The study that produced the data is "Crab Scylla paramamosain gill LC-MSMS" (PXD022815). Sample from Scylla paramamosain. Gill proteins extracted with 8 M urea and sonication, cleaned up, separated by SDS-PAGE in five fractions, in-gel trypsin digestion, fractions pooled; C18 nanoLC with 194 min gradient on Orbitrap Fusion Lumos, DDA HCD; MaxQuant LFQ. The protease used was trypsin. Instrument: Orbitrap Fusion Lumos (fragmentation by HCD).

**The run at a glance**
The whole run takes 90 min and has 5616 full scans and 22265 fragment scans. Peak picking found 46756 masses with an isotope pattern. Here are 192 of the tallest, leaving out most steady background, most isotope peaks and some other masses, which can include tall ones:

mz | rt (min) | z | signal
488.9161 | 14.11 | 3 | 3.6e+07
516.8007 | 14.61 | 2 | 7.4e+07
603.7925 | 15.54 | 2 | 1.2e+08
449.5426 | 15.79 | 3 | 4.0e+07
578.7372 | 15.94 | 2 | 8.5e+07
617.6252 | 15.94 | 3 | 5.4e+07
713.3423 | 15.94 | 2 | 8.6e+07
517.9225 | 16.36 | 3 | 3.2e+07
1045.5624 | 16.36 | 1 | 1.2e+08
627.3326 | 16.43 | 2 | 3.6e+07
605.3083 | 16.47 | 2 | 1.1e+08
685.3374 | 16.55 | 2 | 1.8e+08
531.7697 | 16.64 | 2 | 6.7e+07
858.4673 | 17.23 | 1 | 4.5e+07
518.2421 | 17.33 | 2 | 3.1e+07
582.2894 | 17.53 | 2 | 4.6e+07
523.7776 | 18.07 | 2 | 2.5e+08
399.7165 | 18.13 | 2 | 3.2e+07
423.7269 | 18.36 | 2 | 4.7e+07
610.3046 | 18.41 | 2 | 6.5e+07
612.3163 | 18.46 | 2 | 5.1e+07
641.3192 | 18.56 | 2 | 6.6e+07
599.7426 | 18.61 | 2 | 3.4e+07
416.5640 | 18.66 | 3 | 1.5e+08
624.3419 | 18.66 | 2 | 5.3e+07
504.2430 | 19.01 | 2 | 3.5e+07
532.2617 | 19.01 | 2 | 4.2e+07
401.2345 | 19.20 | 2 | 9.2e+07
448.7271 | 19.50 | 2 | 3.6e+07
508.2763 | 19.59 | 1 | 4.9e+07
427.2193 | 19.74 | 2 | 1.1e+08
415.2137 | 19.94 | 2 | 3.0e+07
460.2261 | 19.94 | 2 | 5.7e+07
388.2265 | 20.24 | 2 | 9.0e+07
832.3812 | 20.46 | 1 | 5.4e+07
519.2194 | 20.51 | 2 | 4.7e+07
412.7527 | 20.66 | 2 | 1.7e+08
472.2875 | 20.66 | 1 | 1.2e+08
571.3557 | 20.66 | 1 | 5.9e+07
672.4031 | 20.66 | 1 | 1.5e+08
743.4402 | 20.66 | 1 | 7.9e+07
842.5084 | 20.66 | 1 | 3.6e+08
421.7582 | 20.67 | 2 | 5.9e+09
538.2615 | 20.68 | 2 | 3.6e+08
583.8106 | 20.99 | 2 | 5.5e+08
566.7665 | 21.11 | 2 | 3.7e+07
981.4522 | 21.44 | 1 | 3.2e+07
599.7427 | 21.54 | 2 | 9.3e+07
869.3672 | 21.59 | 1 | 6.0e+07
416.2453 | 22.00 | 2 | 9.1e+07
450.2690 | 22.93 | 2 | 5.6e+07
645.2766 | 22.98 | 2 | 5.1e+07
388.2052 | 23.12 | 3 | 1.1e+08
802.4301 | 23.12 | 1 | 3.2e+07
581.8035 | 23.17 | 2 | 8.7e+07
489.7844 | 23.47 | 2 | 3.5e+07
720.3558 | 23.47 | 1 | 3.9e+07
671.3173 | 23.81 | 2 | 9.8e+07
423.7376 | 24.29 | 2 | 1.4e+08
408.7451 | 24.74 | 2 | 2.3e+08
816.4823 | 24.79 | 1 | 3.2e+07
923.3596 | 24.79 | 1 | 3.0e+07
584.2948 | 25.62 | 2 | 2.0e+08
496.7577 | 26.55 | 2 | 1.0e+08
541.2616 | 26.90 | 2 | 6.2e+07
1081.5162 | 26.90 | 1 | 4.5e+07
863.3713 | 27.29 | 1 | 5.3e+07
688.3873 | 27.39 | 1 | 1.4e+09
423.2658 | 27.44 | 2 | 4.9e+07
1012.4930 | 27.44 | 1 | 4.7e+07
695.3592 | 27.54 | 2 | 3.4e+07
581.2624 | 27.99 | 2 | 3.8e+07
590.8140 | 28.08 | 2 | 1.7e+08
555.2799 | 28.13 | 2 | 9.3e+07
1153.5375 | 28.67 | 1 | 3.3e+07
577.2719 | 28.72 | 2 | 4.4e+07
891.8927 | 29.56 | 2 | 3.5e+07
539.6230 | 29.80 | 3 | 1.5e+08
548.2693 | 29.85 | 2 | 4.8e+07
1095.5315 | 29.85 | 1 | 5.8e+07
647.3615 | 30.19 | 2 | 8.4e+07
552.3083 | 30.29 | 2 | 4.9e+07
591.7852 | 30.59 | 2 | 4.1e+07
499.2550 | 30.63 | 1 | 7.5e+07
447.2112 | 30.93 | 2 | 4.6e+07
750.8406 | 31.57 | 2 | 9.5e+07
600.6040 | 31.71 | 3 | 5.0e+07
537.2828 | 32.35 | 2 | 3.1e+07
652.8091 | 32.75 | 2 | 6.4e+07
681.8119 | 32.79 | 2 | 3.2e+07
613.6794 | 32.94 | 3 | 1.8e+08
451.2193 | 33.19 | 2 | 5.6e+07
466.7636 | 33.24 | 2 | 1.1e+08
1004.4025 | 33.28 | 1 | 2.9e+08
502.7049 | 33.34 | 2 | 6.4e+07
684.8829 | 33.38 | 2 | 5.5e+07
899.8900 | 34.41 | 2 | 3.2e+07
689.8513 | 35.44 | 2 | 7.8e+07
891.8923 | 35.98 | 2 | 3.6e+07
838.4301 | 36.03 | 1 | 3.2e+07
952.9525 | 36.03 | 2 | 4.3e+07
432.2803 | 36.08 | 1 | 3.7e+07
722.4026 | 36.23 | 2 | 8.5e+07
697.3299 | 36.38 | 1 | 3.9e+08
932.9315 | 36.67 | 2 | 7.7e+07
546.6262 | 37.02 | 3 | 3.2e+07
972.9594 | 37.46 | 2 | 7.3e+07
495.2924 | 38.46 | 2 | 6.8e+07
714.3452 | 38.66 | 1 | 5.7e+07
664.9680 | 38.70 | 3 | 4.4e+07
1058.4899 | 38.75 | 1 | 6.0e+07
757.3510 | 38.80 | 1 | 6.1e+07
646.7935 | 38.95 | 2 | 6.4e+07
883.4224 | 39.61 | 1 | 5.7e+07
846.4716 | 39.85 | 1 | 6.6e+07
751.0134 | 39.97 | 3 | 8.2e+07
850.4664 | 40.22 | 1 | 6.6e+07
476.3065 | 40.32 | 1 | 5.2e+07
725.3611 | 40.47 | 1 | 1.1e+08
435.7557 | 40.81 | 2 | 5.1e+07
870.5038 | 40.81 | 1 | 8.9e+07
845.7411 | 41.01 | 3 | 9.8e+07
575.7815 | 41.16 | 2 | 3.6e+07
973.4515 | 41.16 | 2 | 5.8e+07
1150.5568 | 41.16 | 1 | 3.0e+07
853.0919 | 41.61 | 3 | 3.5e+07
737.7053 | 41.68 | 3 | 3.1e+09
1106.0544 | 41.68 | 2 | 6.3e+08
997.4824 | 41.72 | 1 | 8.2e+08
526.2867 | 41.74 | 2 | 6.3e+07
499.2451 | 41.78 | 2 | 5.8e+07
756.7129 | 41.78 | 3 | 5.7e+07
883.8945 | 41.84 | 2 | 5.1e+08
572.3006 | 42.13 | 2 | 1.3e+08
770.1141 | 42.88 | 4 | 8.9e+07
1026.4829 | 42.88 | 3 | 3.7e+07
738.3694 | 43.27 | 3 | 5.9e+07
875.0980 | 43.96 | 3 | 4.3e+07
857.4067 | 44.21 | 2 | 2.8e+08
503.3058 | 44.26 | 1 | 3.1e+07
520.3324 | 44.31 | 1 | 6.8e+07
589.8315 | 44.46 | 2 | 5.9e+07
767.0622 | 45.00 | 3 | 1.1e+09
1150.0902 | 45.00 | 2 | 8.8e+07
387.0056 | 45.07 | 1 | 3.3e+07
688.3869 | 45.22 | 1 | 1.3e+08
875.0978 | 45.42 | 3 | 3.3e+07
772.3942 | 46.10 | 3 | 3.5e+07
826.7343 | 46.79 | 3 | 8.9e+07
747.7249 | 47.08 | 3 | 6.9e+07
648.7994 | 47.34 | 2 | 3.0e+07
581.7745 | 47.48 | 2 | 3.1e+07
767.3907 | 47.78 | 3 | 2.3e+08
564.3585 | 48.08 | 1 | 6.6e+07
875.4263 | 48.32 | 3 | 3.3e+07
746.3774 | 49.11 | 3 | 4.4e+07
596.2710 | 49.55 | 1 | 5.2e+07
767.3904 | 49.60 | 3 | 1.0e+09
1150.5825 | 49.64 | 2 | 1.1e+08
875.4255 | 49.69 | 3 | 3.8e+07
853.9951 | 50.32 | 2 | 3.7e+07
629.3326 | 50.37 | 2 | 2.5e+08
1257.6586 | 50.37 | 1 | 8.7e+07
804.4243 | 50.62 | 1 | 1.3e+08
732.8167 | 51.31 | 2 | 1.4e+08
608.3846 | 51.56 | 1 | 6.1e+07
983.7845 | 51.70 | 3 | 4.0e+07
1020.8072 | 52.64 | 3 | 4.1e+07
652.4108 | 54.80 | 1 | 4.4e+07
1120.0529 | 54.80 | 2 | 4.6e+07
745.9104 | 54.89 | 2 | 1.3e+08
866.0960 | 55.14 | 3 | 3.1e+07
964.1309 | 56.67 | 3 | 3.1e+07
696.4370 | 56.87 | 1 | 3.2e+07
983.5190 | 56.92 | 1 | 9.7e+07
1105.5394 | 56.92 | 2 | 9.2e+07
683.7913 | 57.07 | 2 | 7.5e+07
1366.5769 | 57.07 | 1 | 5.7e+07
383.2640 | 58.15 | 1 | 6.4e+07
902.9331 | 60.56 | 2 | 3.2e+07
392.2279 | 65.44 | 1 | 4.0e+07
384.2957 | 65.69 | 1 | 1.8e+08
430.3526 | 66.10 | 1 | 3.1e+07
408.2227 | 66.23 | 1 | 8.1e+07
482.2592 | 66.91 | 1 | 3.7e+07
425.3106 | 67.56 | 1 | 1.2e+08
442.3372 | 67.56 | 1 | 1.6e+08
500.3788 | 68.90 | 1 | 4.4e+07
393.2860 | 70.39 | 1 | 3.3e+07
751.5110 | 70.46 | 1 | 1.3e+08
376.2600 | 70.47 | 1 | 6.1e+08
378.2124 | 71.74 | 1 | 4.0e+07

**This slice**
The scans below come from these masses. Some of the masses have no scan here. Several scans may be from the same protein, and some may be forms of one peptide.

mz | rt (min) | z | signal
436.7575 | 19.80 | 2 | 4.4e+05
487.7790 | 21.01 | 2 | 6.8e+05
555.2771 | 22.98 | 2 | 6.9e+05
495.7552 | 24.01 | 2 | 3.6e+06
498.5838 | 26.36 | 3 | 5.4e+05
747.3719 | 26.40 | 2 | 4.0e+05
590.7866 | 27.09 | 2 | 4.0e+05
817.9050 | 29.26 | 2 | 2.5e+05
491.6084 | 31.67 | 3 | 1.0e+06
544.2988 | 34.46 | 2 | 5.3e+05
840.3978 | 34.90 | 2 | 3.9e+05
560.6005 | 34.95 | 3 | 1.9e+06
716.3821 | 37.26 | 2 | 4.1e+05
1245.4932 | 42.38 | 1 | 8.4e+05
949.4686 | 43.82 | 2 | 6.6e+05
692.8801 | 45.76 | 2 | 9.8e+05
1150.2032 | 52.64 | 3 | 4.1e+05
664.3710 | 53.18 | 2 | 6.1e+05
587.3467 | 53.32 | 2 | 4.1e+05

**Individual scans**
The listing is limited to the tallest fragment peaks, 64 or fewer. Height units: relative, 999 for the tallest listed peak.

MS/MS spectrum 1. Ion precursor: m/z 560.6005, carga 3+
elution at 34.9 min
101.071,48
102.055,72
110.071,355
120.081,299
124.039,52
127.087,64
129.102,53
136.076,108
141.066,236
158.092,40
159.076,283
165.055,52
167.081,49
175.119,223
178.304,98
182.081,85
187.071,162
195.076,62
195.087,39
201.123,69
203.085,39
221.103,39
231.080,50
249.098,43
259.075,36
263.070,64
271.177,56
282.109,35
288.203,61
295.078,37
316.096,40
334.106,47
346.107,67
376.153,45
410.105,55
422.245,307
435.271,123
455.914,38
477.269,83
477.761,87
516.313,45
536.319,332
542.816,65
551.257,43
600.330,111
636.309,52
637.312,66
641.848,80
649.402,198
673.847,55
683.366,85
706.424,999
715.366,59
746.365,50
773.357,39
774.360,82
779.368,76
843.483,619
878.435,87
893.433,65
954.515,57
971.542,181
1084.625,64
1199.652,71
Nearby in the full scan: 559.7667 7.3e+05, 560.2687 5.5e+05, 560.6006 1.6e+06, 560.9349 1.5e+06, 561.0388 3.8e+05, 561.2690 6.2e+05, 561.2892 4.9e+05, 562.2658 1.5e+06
Ion assignments:
  175.12 y1 +R
  288.20 y2 +L
  435.27 y3 +F
  536.32 y4 +T
  649.40 y5 +L
  706.42 y6 +G
  843.48 y7 +H
  422.25 y7^2
  971.54 y8 +Q
  1084.63 y9 +L
  542.82 y9^2
  1199.65 y10 +D
  600.33 y10^2
  673.85 y11^2 +M[+15.9949]
  187.07 b2 +GE
  334.11 b3 +M[+15.9949]
  158.09 y1-NH3
  271.18 y2-NH3
  954.52 y8-NH3
  477.27 y8-H2O^2
  477.76 y8-NH3^2
  641.85 y11-CH4SO^2
  316.10 b3-H2O
  159.08 a2
  195.09 internal-HG
  263.07 internal-M[+15.9949]D
  295.08 internal-M[+15.9949]M[+15.9949]
  376.15 internal-M[+15.9949]DL
  410.11 internal-M[+15.9949]M[+15.9949]D
  101.07 imm Q
  102.06 imm E
  110.07 imm H
  120.08 imm F
Best match: GEM[+15.9949]M[+15.9949]DLQHGLTFLR - 0.99
Protein: L-lactate dehydrogenase (O3P69_000461, A0AAW0UXI5)

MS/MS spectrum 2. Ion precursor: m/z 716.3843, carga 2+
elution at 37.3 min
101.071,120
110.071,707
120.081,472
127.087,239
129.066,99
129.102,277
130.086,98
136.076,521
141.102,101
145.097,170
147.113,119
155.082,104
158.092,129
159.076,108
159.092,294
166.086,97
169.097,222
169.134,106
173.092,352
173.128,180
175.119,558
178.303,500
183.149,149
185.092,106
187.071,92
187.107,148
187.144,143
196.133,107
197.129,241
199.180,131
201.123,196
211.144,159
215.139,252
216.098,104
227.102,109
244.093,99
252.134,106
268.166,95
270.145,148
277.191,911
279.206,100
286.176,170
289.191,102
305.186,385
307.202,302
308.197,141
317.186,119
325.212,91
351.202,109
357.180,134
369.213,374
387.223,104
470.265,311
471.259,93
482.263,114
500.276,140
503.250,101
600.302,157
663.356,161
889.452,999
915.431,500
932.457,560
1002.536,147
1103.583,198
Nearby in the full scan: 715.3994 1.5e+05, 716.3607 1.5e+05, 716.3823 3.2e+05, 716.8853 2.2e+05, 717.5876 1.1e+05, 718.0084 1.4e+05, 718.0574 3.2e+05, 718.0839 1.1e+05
Ion assignments:
  175.12 y1 +R
  932.46 y7
  173.09 b2 +TA
  286.18 b3 +I
  387.22 b4 +T
  158.09 y1-NH3
  915.43 y7-NH3
  155.08 b2-H2O
  268.17 b3-H2O
  369.21 b4-H2O
  145.10 a2
  159.09 imm W
Best match: TAITIPEK[+43.0058]SWSR - 0.30 or another sequence or form - 0.70
Protein: Transcriptional activator protein Pur-beta (O3P69_001108, A0AAW0UQN8), if the peptide is right

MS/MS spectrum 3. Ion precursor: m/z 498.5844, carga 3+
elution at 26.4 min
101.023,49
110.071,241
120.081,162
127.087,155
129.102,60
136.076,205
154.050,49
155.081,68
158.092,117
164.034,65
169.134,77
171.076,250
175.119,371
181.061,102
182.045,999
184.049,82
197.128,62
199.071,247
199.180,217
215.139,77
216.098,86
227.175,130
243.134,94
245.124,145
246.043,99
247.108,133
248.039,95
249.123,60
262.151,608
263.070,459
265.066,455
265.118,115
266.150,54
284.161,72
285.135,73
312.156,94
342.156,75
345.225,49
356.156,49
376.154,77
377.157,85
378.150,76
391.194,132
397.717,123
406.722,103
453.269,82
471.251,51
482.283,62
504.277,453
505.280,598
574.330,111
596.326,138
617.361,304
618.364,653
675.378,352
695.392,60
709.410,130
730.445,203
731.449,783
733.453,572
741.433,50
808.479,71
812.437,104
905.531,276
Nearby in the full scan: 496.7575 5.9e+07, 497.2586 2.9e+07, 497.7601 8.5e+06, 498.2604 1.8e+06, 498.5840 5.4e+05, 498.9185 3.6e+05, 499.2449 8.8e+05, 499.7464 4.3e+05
Ion assignments:
  175.12 y1 +R
  574.33 y5
  675.38 y6 +T
  812.44 y7 +H
  406.72 y7^2
  158.09 y1-NH3
  397.72 y7-H2O^2
  471.25 y8-H2O^2
  265.12 a2
  110.07 imm H
  120.08 imm F
  136.08 imm Y
Best match: EYIEFHTNSVVR - 0.90
Protein: Protein sleepless (O3P69_015142, A0AAW0T3T5)

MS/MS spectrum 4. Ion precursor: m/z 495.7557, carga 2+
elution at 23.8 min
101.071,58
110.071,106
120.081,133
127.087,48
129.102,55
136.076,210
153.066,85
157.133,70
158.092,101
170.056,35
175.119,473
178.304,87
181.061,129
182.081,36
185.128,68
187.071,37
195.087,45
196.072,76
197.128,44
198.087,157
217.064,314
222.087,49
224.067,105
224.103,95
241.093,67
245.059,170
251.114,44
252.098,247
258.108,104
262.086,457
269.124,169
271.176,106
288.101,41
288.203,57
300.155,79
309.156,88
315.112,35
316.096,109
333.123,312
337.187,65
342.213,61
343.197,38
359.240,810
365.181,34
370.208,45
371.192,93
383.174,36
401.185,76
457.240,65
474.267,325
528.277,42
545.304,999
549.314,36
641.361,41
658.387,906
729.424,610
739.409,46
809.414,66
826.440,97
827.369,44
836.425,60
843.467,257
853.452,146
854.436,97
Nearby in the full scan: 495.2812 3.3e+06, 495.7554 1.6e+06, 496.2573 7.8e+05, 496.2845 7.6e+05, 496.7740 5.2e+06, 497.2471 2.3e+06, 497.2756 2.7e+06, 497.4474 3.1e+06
Ion assignments:
  175.12 y1 +R
  288.20 y2 +L
  359.24 y3 +A
  474.27 y4 +D
  545.30 y5 +A
  658.39 y6 +L
  729.42 y7 +A
  843.47 y8 +N
  262.09 b2 +M[+15.9949]N
  333.12 b3 +A
  158.09 y1-NH3
  271.18 y2-NH3
  342.21 y3-NH3
  457.24 y4-NH3
  528.28 y5-NH3
  641.36 y6-NH3
  826.44 y8-NH3
  198.09 b2-CH4SO
  245.06 b2-NH3
  269.12 b3-CH4SO
  315.11 b3-H2O
  316.10 b3-NH3
  157.13 internal-AL-CO
  185.13 internal-AL
  187.07 internal-AD
  258.11 internal-ADA
  300.16 internal-LAD
  370.21 internal-NALA
  371.19 internal-ALAD
Best match: M[+15.9949]NALADALR - 0.99
Protein: 40S ribosomal protein S15a (O3P69_015869, A0AAW0T7Y9)

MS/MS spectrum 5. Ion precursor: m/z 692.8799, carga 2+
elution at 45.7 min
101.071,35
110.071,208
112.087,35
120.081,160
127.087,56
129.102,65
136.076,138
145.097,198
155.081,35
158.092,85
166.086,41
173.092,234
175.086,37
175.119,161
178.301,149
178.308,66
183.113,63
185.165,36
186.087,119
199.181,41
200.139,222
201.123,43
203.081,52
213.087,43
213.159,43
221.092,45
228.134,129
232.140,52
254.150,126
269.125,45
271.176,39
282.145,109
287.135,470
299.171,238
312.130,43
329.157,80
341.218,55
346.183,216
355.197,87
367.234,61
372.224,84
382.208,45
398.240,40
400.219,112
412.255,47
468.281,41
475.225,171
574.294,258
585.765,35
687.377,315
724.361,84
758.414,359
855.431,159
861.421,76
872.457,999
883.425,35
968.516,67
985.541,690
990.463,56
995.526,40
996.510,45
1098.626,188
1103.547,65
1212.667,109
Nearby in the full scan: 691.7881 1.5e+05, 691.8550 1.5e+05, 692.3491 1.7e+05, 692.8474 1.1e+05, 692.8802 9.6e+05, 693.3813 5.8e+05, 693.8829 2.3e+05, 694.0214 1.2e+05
Ion assignments:
  175.12 y1 +R
  232.14 y2 +G
  346.18 y3 +N
  475.23 y4 +E
  574.29 y5 +V
  687.38 y6 +L
  758.41 y7 +A
  872.46 y8 +N
  985.54 y9 +L
  1098.63 y10 +L
  1212.67 y11 +N
  173.09 b2 +TA
  287.14 b3 +N
  400.22 b4 +L
  158.09 y1-NH3
  329.16 y3-NH3
  855.43 y8-NH3
  968.52 y9-NH3
  155.08 b2-H2O
  269.13 b3-H2O
  382.21 b4-H2O
  145.10 a2
  372.22 a4
  185.17 internal-LV-CO
  186.09 internal-AN
  200.14 internal-NL-CO
  213.16 internal-LV
  228.13 internal-NL
  299.17 internal-ANL
  341.22 internal-NLL
  398.24 internal-NALV
  412.26 internal-ANLL
  112.09 imm R-NH3
Best match: TANLLNALVENGR - 0.99
Protein: Oligomycin sensitivity conferral protein (O3P69_018607, A0AAW0T5F9)

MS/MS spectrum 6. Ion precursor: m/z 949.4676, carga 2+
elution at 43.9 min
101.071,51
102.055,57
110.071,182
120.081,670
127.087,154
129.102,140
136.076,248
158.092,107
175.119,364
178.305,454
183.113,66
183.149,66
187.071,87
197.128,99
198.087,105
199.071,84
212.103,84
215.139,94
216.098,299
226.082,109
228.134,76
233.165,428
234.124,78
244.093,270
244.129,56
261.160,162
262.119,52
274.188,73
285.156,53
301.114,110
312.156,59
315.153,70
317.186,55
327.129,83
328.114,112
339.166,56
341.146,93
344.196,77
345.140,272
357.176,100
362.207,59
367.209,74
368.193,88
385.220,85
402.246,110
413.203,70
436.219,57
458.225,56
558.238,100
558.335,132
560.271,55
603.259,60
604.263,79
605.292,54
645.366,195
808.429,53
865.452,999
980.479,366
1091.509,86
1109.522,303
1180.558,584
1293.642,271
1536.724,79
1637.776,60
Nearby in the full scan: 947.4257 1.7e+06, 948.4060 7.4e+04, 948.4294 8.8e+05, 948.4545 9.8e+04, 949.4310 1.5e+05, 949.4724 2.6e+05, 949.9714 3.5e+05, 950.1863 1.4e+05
Ion assignments:
  175.12 y1 +R
  274.19 y2 +V
  402.25 y3 +Q
  558.34 y5 +GV
  645.37 y6 +S
  808.43 y7 +Y
  865.45 y8 +G
  980.48 y9 +D
  1109.52 y10 +E
  1180.56 y11 +A
  1293.64 y12 +L
  1536.72 y14 +NE
  1637.78 y15 +T
  261.16 b2 +FL
  362.21 b3 +T
  605.29 b5 +NE
  158.09 y1-NH3
  385.22 y3-NH3
  1091.51 y10-H2O
  344.20 b3-H2O
  233.17 a2
  197.13 internal-LT-H2O
  198.09 internal-TN-H2O
  215.14 internal-LT
  216.10 internal-TN
  226.08 internal-NE-H2O
  228.13 internal-VQ
  244.09 internal-NE
  244.13 internal-SGV
  285.16 internal-GVQ
  327.13 internal-TNE-H2O
  339.17 internal-NEL-H2O
  345.14 internal-TNE
  357.18 internal-NEL
  458.23 internal-LTNE
  101.07 imm Q
  102.06 imm E
  120.08 imm F
  136.08 imm Y
Best match: FLTNELAEDGYSGVQVR - 0.99
Protein: 40S ribosomal protein S3 (O3P69_017014, A0AAW0TU93)

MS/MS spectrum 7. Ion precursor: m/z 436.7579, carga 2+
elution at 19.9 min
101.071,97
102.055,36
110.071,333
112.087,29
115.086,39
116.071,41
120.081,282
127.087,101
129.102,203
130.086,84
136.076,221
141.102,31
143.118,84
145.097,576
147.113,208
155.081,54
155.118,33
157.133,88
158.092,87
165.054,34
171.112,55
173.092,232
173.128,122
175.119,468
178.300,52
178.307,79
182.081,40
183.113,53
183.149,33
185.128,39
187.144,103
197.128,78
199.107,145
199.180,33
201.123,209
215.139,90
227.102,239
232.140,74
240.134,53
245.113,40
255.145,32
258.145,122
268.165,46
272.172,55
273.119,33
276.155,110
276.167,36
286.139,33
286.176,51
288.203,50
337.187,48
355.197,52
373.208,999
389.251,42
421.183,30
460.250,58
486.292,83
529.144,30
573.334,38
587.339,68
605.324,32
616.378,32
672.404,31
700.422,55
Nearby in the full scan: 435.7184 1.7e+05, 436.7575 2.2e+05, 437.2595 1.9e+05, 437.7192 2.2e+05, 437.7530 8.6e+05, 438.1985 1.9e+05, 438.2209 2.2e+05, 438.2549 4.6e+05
Ion assignments:
  147.11 y1 +K
  276.16 y2 +E
  373.21 y3 +P
  486.29 y4 +I
  587.34 y5 +T
  700.42 y6 +I
  173.09 b2 +TA
  286.18 b3 +I
  129.10 y1-H2O
  130.09 y1-NH3
  258.15 y2-H2O
  355.20 y3-H2O
  155.08 b2-H2O
  268.17 b3-H2O
  145.10 a2
  102.06 imm E
Best match: TAITIPEK - 0.99
Protein: Transcriptional activator protein Pur-beta (O3P69_001108, A0AAW0UQN8)

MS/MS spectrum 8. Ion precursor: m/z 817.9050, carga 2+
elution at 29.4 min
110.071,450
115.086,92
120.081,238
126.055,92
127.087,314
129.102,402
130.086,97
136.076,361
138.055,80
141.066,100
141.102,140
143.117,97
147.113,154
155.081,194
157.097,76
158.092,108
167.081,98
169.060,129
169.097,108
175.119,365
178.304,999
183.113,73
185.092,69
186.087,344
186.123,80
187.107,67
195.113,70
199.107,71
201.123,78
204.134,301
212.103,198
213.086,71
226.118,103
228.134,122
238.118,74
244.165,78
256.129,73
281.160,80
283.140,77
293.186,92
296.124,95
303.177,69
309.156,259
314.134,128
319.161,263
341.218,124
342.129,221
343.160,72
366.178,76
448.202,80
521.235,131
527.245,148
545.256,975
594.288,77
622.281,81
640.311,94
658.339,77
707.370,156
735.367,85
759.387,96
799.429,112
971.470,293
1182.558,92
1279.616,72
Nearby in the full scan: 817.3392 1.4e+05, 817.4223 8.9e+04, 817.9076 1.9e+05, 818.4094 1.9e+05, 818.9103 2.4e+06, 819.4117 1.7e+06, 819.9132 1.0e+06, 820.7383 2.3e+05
Ion assignments:
  147.11 y1 +K
  204.13 y2 +G
  319.16 y3 +D
  448.20 y4 +E
  545.26 y5 +P
  658.34 y6 +L
  759.39 y7 +T
  971.47 y9 +PD
  1182.56 y11 +PN
  1279.62 y12 +P
  640.31 y12^2
  186.09 b2 +AN
  129.10 y1-H2O
  130.09 y1-NH3
  186.12 y2-H2O
  187.11 y2-NH3
  527.25 y5-H2O
  169.06 b2-NH3
  281.16 b3-H2O
  158.09 a2
  296.12 internal-PDT-H2O
  309.16 internal-PPN
  314.13 internal-PDT
  342.13 internal-PED
  366.18 internal-GPPN
  521.24 internal-PPNPD
  622.28 internal-PPNPDT
Best match: ANLGPPNPDTLPEDGK - 0.99
Protein: Transcriptional activator protein Pur-beta (O3P69_001108, A0AAW0UQN8)

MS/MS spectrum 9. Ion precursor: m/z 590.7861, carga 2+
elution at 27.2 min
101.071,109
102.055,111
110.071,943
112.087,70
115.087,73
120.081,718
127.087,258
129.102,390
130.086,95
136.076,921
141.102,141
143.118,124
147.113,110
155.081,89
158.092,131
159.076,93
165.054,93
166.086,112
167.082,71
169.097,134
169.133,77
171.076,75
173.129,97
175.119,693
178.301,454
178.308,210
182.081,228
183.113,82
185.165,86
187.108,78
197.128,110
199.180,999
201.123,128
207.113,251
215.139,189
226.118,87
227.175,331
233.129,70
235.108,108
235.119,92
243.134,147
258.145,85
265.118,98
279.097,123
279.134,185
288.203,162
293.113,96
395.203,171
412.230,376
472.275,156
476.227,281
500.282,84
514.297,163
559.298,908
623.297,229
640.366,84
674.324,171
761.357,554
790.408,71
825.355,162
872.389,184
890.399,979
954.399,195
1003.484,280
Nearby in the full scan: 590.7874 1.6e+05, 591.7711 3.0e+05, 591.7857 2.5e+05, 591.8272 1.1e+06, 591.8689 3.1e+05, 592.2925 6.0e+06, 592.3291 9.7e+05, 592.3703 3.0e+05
Ion assignments:
  175.12 y1 +R
  476.23 y4 +PGM[+15.9949]
  623.30 y5 +F
  825.36 y7 +SD
  954.40 y8 +E
  227.18 b2 +IL
  158.09 y1-NH3
  412.23 y4-CH4SO
  559.30 y5-CH4SO
  674.32 y6-CH4SO
  761.36 y7-CH4SO
  890.40 y8-CH4SO
  1003.48 y9-CH4SO
  199.18 a2
  102.06 imm E
  112.09 imm R-NH3
  120.08 imm F
Best match: ILESDFPGM[+15.9949]R - 0.98
Protein: EH domain-containing protein 1 (O3P69_007540, A0AAW0UX64)

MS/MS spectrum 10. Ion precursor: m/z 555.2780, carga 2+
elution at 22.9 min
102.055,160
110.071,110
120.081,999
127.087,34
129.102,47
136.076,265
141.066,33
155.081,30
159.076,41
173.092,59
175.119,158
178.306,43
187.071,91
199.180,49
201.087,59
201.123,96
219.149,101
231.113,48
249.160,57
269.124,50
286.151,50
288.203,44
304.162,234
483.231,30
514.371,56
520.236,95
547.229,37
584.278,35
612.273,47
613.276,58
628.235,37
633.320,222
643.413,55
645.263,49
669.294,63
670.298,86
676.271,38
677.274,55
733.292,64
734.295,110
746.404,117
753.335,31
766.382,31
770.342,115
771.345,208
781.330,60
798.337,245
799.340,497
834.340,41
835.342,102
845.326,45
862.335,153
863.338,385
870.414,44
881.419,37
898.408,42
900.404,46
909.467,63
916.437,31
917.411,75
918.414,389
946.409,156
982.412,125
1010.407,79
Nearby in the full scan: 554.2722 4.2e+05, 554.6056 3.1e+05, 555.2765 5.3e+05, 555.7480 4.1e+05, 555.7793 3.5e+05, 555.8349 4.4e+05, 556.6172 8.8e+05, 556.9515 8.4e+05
Ion assignments:
  175.12 y1 +R
  304.16 y2 +E
  520.24 y4 +TD
  633.32 y5 +I
  746.40 y6 +I
  909.47 y7 +Y
  201.09 b2 +EA
  286.15 y2-H2O
  102.06 a1
  173.09 a2
  136.08 imm Y
Best match: EAYIITDER - 0.99
Protein: Uncharacterized protein (O3P69_014036, A0AAW0SQY9)

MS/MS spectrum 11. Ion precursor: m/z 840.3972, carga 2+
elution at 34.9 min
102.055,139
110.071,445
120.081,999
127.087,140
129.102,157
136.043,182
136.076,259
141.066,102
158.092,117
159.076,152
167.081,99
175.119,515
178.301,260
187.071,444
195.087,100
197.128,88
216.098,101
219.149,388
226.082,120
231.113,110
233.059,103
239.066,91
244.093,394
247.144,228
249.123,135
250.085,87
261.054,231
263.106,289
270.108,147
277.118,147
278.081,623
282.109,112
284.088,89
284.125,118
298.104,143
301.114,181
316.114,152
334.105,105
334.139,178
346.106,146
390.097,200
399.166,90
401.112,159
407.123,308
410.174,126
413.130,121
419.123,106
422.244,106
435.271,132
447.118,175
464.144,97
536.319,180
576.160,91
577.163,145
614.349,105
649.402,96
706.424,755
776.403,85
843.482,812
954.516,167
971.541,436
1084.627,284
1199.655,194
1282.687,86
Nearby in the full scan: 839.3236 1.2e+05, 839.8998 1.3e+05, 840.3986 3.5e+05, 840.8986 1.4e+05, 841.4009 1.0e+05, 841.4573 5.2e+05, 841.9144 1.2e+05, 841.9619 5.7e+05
The same neutral mass as scan 1, in a different charge state and at about the same time. Recurring here: scan 1's y4, y5, y6, y7, y7^2, y8, y9 and y10.
Ion assignments:
  175.12 y1 +R
  435.27 y3 +FL
  536.32 y4 +T
  649.40 y5 +L
  706.42 y6 +G
  843.48 y7 +H
  422.24 y7^2
  971.54 y8 +Q
  1084.63 y9 +L
  1199.66 y10 +D
  187.07 b2 +GE
  334.11 b3 +M[+15.9949]
  158.09 y1-NH3
  954.52 y8-NH3
  1282.69 y11-CH4SO
  270.11 b3-CH4SO
  159.08 a2
  195.09 internal-HG
  231.11 internal-TF-H2O
  249.12 internal-TF
  102.06 imm E
  110.07 imm H
  120.08 imm F
Best match: GEM[+15.9949]M[+15.9949]DLQHGLTFLR - 0.99
Protein: L-lactate dehydrogenase (O3P69_000461, A0AAW0UXI5)

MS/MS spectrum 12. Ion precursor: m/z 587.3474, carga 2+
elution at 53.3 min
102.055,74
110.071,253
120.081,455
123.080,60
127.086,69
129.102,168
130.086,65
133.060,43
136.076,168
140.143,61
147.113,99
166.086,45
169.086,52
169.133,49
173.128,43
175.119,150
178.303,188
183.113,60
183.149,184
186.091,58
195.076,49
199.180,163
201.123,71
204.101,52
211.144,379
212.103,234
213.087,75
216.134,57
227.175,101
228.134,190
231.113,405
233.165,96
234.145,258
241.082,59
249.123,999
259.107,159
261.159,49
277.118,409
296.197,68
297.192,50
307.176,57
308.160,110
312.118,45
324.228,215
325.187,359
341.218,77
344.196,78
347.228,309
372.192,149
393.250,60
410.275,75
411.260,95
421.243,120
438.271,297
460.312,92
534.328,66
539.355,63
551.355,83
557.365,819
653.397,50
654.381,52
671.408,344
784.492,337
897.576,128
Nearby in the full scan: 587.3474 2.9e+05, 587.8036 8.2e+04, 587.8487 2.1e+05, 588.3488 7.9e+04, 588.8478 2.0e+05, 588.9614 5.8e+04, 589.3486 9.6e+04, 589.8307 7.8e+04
Ion assignments:
  147.11 y1 +K
  234.15 y2 +S
  347.23 y3 +L
  460.31 y4 +L
  557.37 y5 +P
  671.41 y6 +N
  784.49 y7 +L
  897.58 y8 +I
  277.12 b2 +EF
  129.10 y1-H2O
  130.09 y1-NH3
  216.13 y2-H2O
  539.36 y5-H2O
  653.40 y6-H2O
  654.38 y6-NH3
  259.11 b2-H2O
  372.19 b3-H2O
  102.06 a1
  249.12 a2
  173.13 internal-LS-CO
  183.11 internal-LS-H2O
  183.15 internal-PL-CO
  199.18 internal-IL-CO
  201.12 internal-LS
  211.14 internal-PL
  212.10 internal-NP
  227.18 internal-IL
  228.13 internal-LN
  233.17 internal-FI-CO
  261.16 internal-FI
  324.23 internal-PLL
  325.19 internal-LNP
  341.22 internal-ILN
  411.26 internal-PLLS
  438.27 internal-ILNP
  120.08 imm F
Best match: EFILNPLLSK - 0.99
Protein: Oligomycin sensitivity conferral protein (O3P69_018607, A0AAW0T5F9)

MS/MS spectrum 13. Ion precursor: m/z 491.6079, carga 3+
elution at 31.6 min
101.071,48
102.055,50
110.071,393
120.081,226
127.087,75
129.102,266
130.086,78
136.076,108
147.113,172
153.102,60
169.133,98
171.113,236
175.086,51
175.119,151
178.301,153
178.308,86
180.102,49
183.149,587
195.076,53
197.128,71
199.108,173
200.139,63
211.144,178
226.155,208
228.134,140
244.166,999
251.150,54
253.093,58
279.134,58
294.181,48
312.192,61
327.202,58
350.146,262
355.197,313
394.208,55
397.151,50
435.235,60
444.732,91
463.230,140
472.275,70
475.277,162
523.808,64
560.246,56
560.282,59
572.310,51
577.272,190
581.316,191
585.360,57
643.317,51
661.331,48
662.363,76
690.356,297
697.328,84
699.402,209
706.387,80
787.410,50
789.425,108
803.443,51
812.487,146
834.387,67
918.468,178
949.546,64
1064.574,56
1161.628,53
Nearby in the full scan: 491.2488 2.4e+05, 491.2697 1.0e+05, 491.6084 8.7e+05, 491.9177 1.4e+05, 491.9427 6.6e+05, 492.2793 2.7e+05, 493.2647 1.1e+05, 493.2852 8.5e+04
Ion assignments:
  147.11 y1 +K
  244.17 y2 +P
  472.28 y4 +VE
  585.36 y5 +I
  699.40 y6 +N
  812.49 y7 +I
  949.55 y8 +H
  475.28 y8^2
  1064.57 y9 +D
  1161.63 y10 +P
  581.32 y10^2
  199.11 b2 +TP
  312.19 b3 +L
  661.33 b6 +PDH
  444.73 b8^2 +IN
  129.10 y1-H2O
  130.09 y1-NH3
  226.16 y2-H2O
  355.20 y3-H2O
  572.31 y10-H2O^2
  294.18 b3-H2O
  643.32 b6-H2O
  171.11 a2
  183.15 internal-PL-CO
  200.14 internal-IN-CO
  211.14 internal-PL
  228.13 internal-IN
  251.15 internal-HI
  253.09 internal-DH
  327.20 internal-NIV
  350.15 internal-PDH
  463.23 internal-LPDH
  560.28 internal-PLPDH
  577.27 internal-PDHIN
  690.36 internal-PDHINI
  102.06 imm E
  110.07 imm H
Best match: TPLPDHINIVEPK - 0.99
Protein: 40S ribosomal protein S3 (O3P69_017014, A0AAW0TU93)

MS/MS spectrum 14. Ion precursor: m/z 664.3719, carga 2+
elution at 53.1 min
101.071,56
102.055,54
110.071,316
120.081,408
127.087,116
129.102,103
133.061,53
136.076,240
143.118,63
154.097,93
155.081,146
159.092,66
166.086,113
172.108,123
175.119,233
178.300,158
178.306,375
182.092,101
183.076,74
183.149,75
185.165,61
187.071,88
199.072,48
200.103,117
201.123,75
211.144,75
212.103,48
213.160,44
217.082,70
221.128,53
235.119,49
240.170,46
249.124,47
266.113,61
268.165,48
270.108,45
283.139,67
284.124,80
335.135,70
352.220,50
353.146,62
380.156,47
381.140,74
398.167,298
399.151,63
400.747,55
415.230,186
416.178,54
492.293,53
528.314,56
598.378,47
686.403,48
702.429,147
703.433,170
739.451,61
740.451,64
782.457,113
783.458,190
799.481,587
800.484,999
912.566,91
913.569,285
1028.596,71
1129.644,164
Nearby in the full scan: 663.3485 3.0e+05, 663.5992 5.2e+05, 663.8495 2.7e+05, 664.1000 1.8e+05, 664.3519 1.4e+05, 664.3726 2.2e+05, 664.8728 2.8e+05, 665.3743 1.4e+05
Ion assignments:
  175.12 y1 +R
  492.29 y4 +GFL
  702.43 y6 +PL
  799.48 y7 +P
  912.57 y8 +I
  200.10 b2 +QA
  416.18 b4 +TD
  782.46 y7-NH3
  182.09 b2-H2O
  183.08 b2-NH3
  283.14 b3-H2O
  284.12 b3-NH3
  398.17 b4-H2O
  399.15 b4-NH3
  101.07 a1
  172.11 a2
  268.17 internal-PLG
  415.23 internal-PLGF
  528.31 internal-PLGFL
  120.08 imm F
Best match: QATDIPPLGFLR - 0.99
Protein: Alpha-mannosidase (O3P69_014505, A0AAW0TCB6)

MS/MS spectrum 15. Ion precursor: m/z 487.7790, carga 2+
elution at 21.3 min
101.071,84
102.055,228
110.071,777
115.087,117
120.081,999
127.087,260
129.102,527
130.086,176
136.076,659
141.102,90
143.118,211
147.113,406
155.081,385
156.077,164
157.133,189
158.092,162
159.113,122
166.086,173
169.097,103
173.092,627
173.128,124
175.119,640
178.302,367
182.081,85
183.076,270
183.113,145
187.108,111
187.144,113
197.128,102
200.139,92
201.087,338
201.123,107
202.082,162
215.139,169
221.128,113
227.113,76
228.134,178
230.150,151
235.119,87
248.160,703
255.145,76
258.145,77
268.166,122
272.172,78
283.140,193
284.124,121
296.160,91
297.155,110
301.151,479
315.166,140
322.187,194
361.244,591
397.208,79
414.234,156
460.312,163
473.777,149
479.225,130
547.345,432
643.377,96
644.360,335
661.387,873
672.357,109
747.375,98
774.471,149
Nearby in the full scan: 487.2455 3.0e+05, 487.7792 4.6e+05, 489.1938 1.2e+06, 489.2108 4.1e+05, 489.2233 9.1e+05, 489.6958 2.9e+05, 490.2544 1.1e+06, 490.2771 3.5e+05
Ion assignments:
  147.11 y1 +K
  248.16 y2 +T
  361.24 y3 +L
  460.31 y4 +V
  547.35 y5 +S
  661.39 y6 +N
  774.47 y7 +I
  201.09 b2 +EA
  129.10 y1-H2O
  130.09 y1-NH3
  230.15 y2-H2O
  643.38 y6-H2O
  644.36 y6-NH3
  183.08 b2-H2O
  296.16 b3-H2O
  102.06 a1
  173.09 a2
  283.14 internal-NSV-H2O
  297.16 internal-INS-H2O
  301.15 internal-NSV
  315.17 internal-INS
  414.23 internal-INSV
Best match: EAINSVLTK - 0.99
Protein: Oligomycin sensitivity conferral protein (O3P69_018607, A0AAW0T5F9)

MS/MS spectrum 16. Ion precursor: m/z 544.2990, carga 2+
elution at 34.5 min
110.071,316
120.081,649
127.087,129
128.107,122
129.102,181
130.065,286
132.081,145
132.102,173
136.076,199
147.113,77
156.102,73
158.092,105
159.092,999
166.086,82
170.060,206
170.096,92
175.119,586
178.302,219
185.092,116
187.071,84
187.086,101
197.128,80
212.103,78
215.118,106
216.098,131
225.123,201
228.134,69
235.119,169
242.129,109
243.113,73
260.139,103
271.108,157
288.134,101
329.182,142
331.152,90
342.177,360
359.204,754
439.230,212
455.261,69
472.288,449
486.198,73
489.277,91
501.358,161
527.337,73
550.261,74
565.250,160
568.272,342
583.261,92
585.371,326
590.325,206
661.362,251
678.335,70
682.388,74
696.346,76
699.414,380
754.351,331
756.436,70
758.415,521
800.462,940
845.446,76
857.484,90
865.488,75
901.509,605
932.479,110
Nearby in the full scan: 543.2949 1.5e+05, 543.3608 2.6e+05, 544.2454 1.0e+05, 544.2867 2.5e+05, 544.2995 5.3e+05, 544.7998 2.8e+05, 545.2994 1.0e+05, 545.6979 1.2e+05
Ion assignments:
  175.12 y1 +R
  359.20 y3 +PS
  472.29 y4 +L
  585.37 y5 +L
  699.41 y6 +N
  800.46 y7 +T
  901.51 y8 +T
  288.13 b2 +WT
  158.09 y1-NH3
  342.18 y3-NH3
  455.26 y4-NH3
  228.13 y4-NH3^2
  682.39 y6-NH3
  486.20 b4-NH3
  260.14 a2
  185.09 internal-PS
  216.10 internal-TN
  329.18 internal-TNL
  159.09 imm W
Best match: WTTNLLPSR - 0.99
Protein: 40S ribosomal protein S15a (O3P69_015869, A0AAW0T7Y9)

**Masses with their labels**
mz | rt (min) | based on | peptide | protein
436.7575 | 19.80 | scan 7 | TAITIPEK | Transcriptional activator protein Pur-beta (A0AAW0UQN8)
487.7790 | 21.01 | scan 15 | EAINSVLTK | Oligomycin sensitivity conferral protein (A0AAW0T5F9)
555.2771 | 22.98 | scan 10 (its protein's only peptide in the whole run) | EAYIITDER | Uncharacterized protein (A0AAW0SQY9) (rests on one peptide)
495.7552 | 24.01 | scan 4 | M[+15.9949]NALADALR | 40S ribosomal protein S15a (A0AAW0T7Y9)
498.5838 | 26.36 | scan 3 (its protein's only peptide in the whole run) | EYIEFHTNSVVR | Protein sleepless (A0AAW0T3T5) (rests on one peptide)
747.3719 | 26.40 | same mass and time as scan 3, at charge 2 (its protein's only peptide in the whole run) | EYIEFHTNSVVR | Protein sleepless (A0AAW0T3T5) (rests on one peptide)
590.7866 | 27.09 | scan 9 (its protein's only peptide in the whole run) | ILESDFPGM[+15.9949]R | EH domain-containing protein 1 (A0AAW0UX64) (rests on one peptide)
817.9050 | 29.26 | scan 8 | ANLGPPNPDTLPEDGK | Transcriptional activator protein Pur-beta (A0AAW0UQN8)
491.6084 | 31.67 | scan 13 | TPLPDHINIVEPK | 40S ribosomal protein S3 (A0AAW0TU93)
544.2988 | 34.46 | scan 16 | WTTNLLPSR | 40S ribosomal protein S15a (A0AAW0T7Y9)
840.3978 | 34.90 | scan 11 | GEM[+15.9949]M[+15.9949]DLQHGLTFLR | L-lactate dehydrogenase (A0AAW0UXI5)
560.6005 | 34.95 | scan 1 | GEM[+15.9949]M[+15.9949]DLQHGLTFLR | L-lactate dehydrogenase (A0AAW0UXI5)
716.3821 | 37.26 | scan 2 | TAITIPEK[+43.0058]SWSR (only a guess) | Transcriptional activator protein Pur-beta (A0AAW0UQN8), if the peptide is right
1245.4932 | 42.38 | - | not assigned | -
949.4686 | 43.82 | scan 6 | FLTNELAEDGYSGVQVR | 40S ribosomal protein S3 (A0AAW0TU93)
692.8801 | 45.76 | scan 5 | TANLLNALVENGR | Oligomycin sensitivity conferral protein (A0AAW0T5F9)
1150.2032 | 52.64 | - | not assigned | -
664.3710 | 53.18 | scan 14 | QATDIPPLGFLR | Alpha-mannosidase (A0AAW0TCB6)
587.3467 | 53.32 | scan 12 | EFILNPLLSK | Oligomycin sensitivity conferral protein (A0AAW0T5F9)

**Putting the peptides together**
- Scans 4 and 16: 2 peptides of 40S ribosomal protein S15a (O3P69_015869, A0AAW0T7Y9). These scans cover residues 4-12 and 89-97 of its 130 residues.
- Scans 5, 12 and 15: 3 peptides of Oligomycin sensitivity conferral protein (O3P69_018607, A0AAW0T5F9). These scans cover residues 71-80, 85-93 and 100-112 of its 208 residues.
- Scans 6 and 13: 2 peptides of 40S ribosomal protein S3 (O3P69_017014, A0AAW0TU93). These scans cover residues 24-40 and 202-214 of its 247 residues.
- Scans 7 and 8: 2 peptides of Transcriptional activator protein Pur-beta (O3P69_001108, A0AAW0UQN8). These scans cover residues 111-126 and 239-246 of its 275 residues. Scan 2 may belong here too.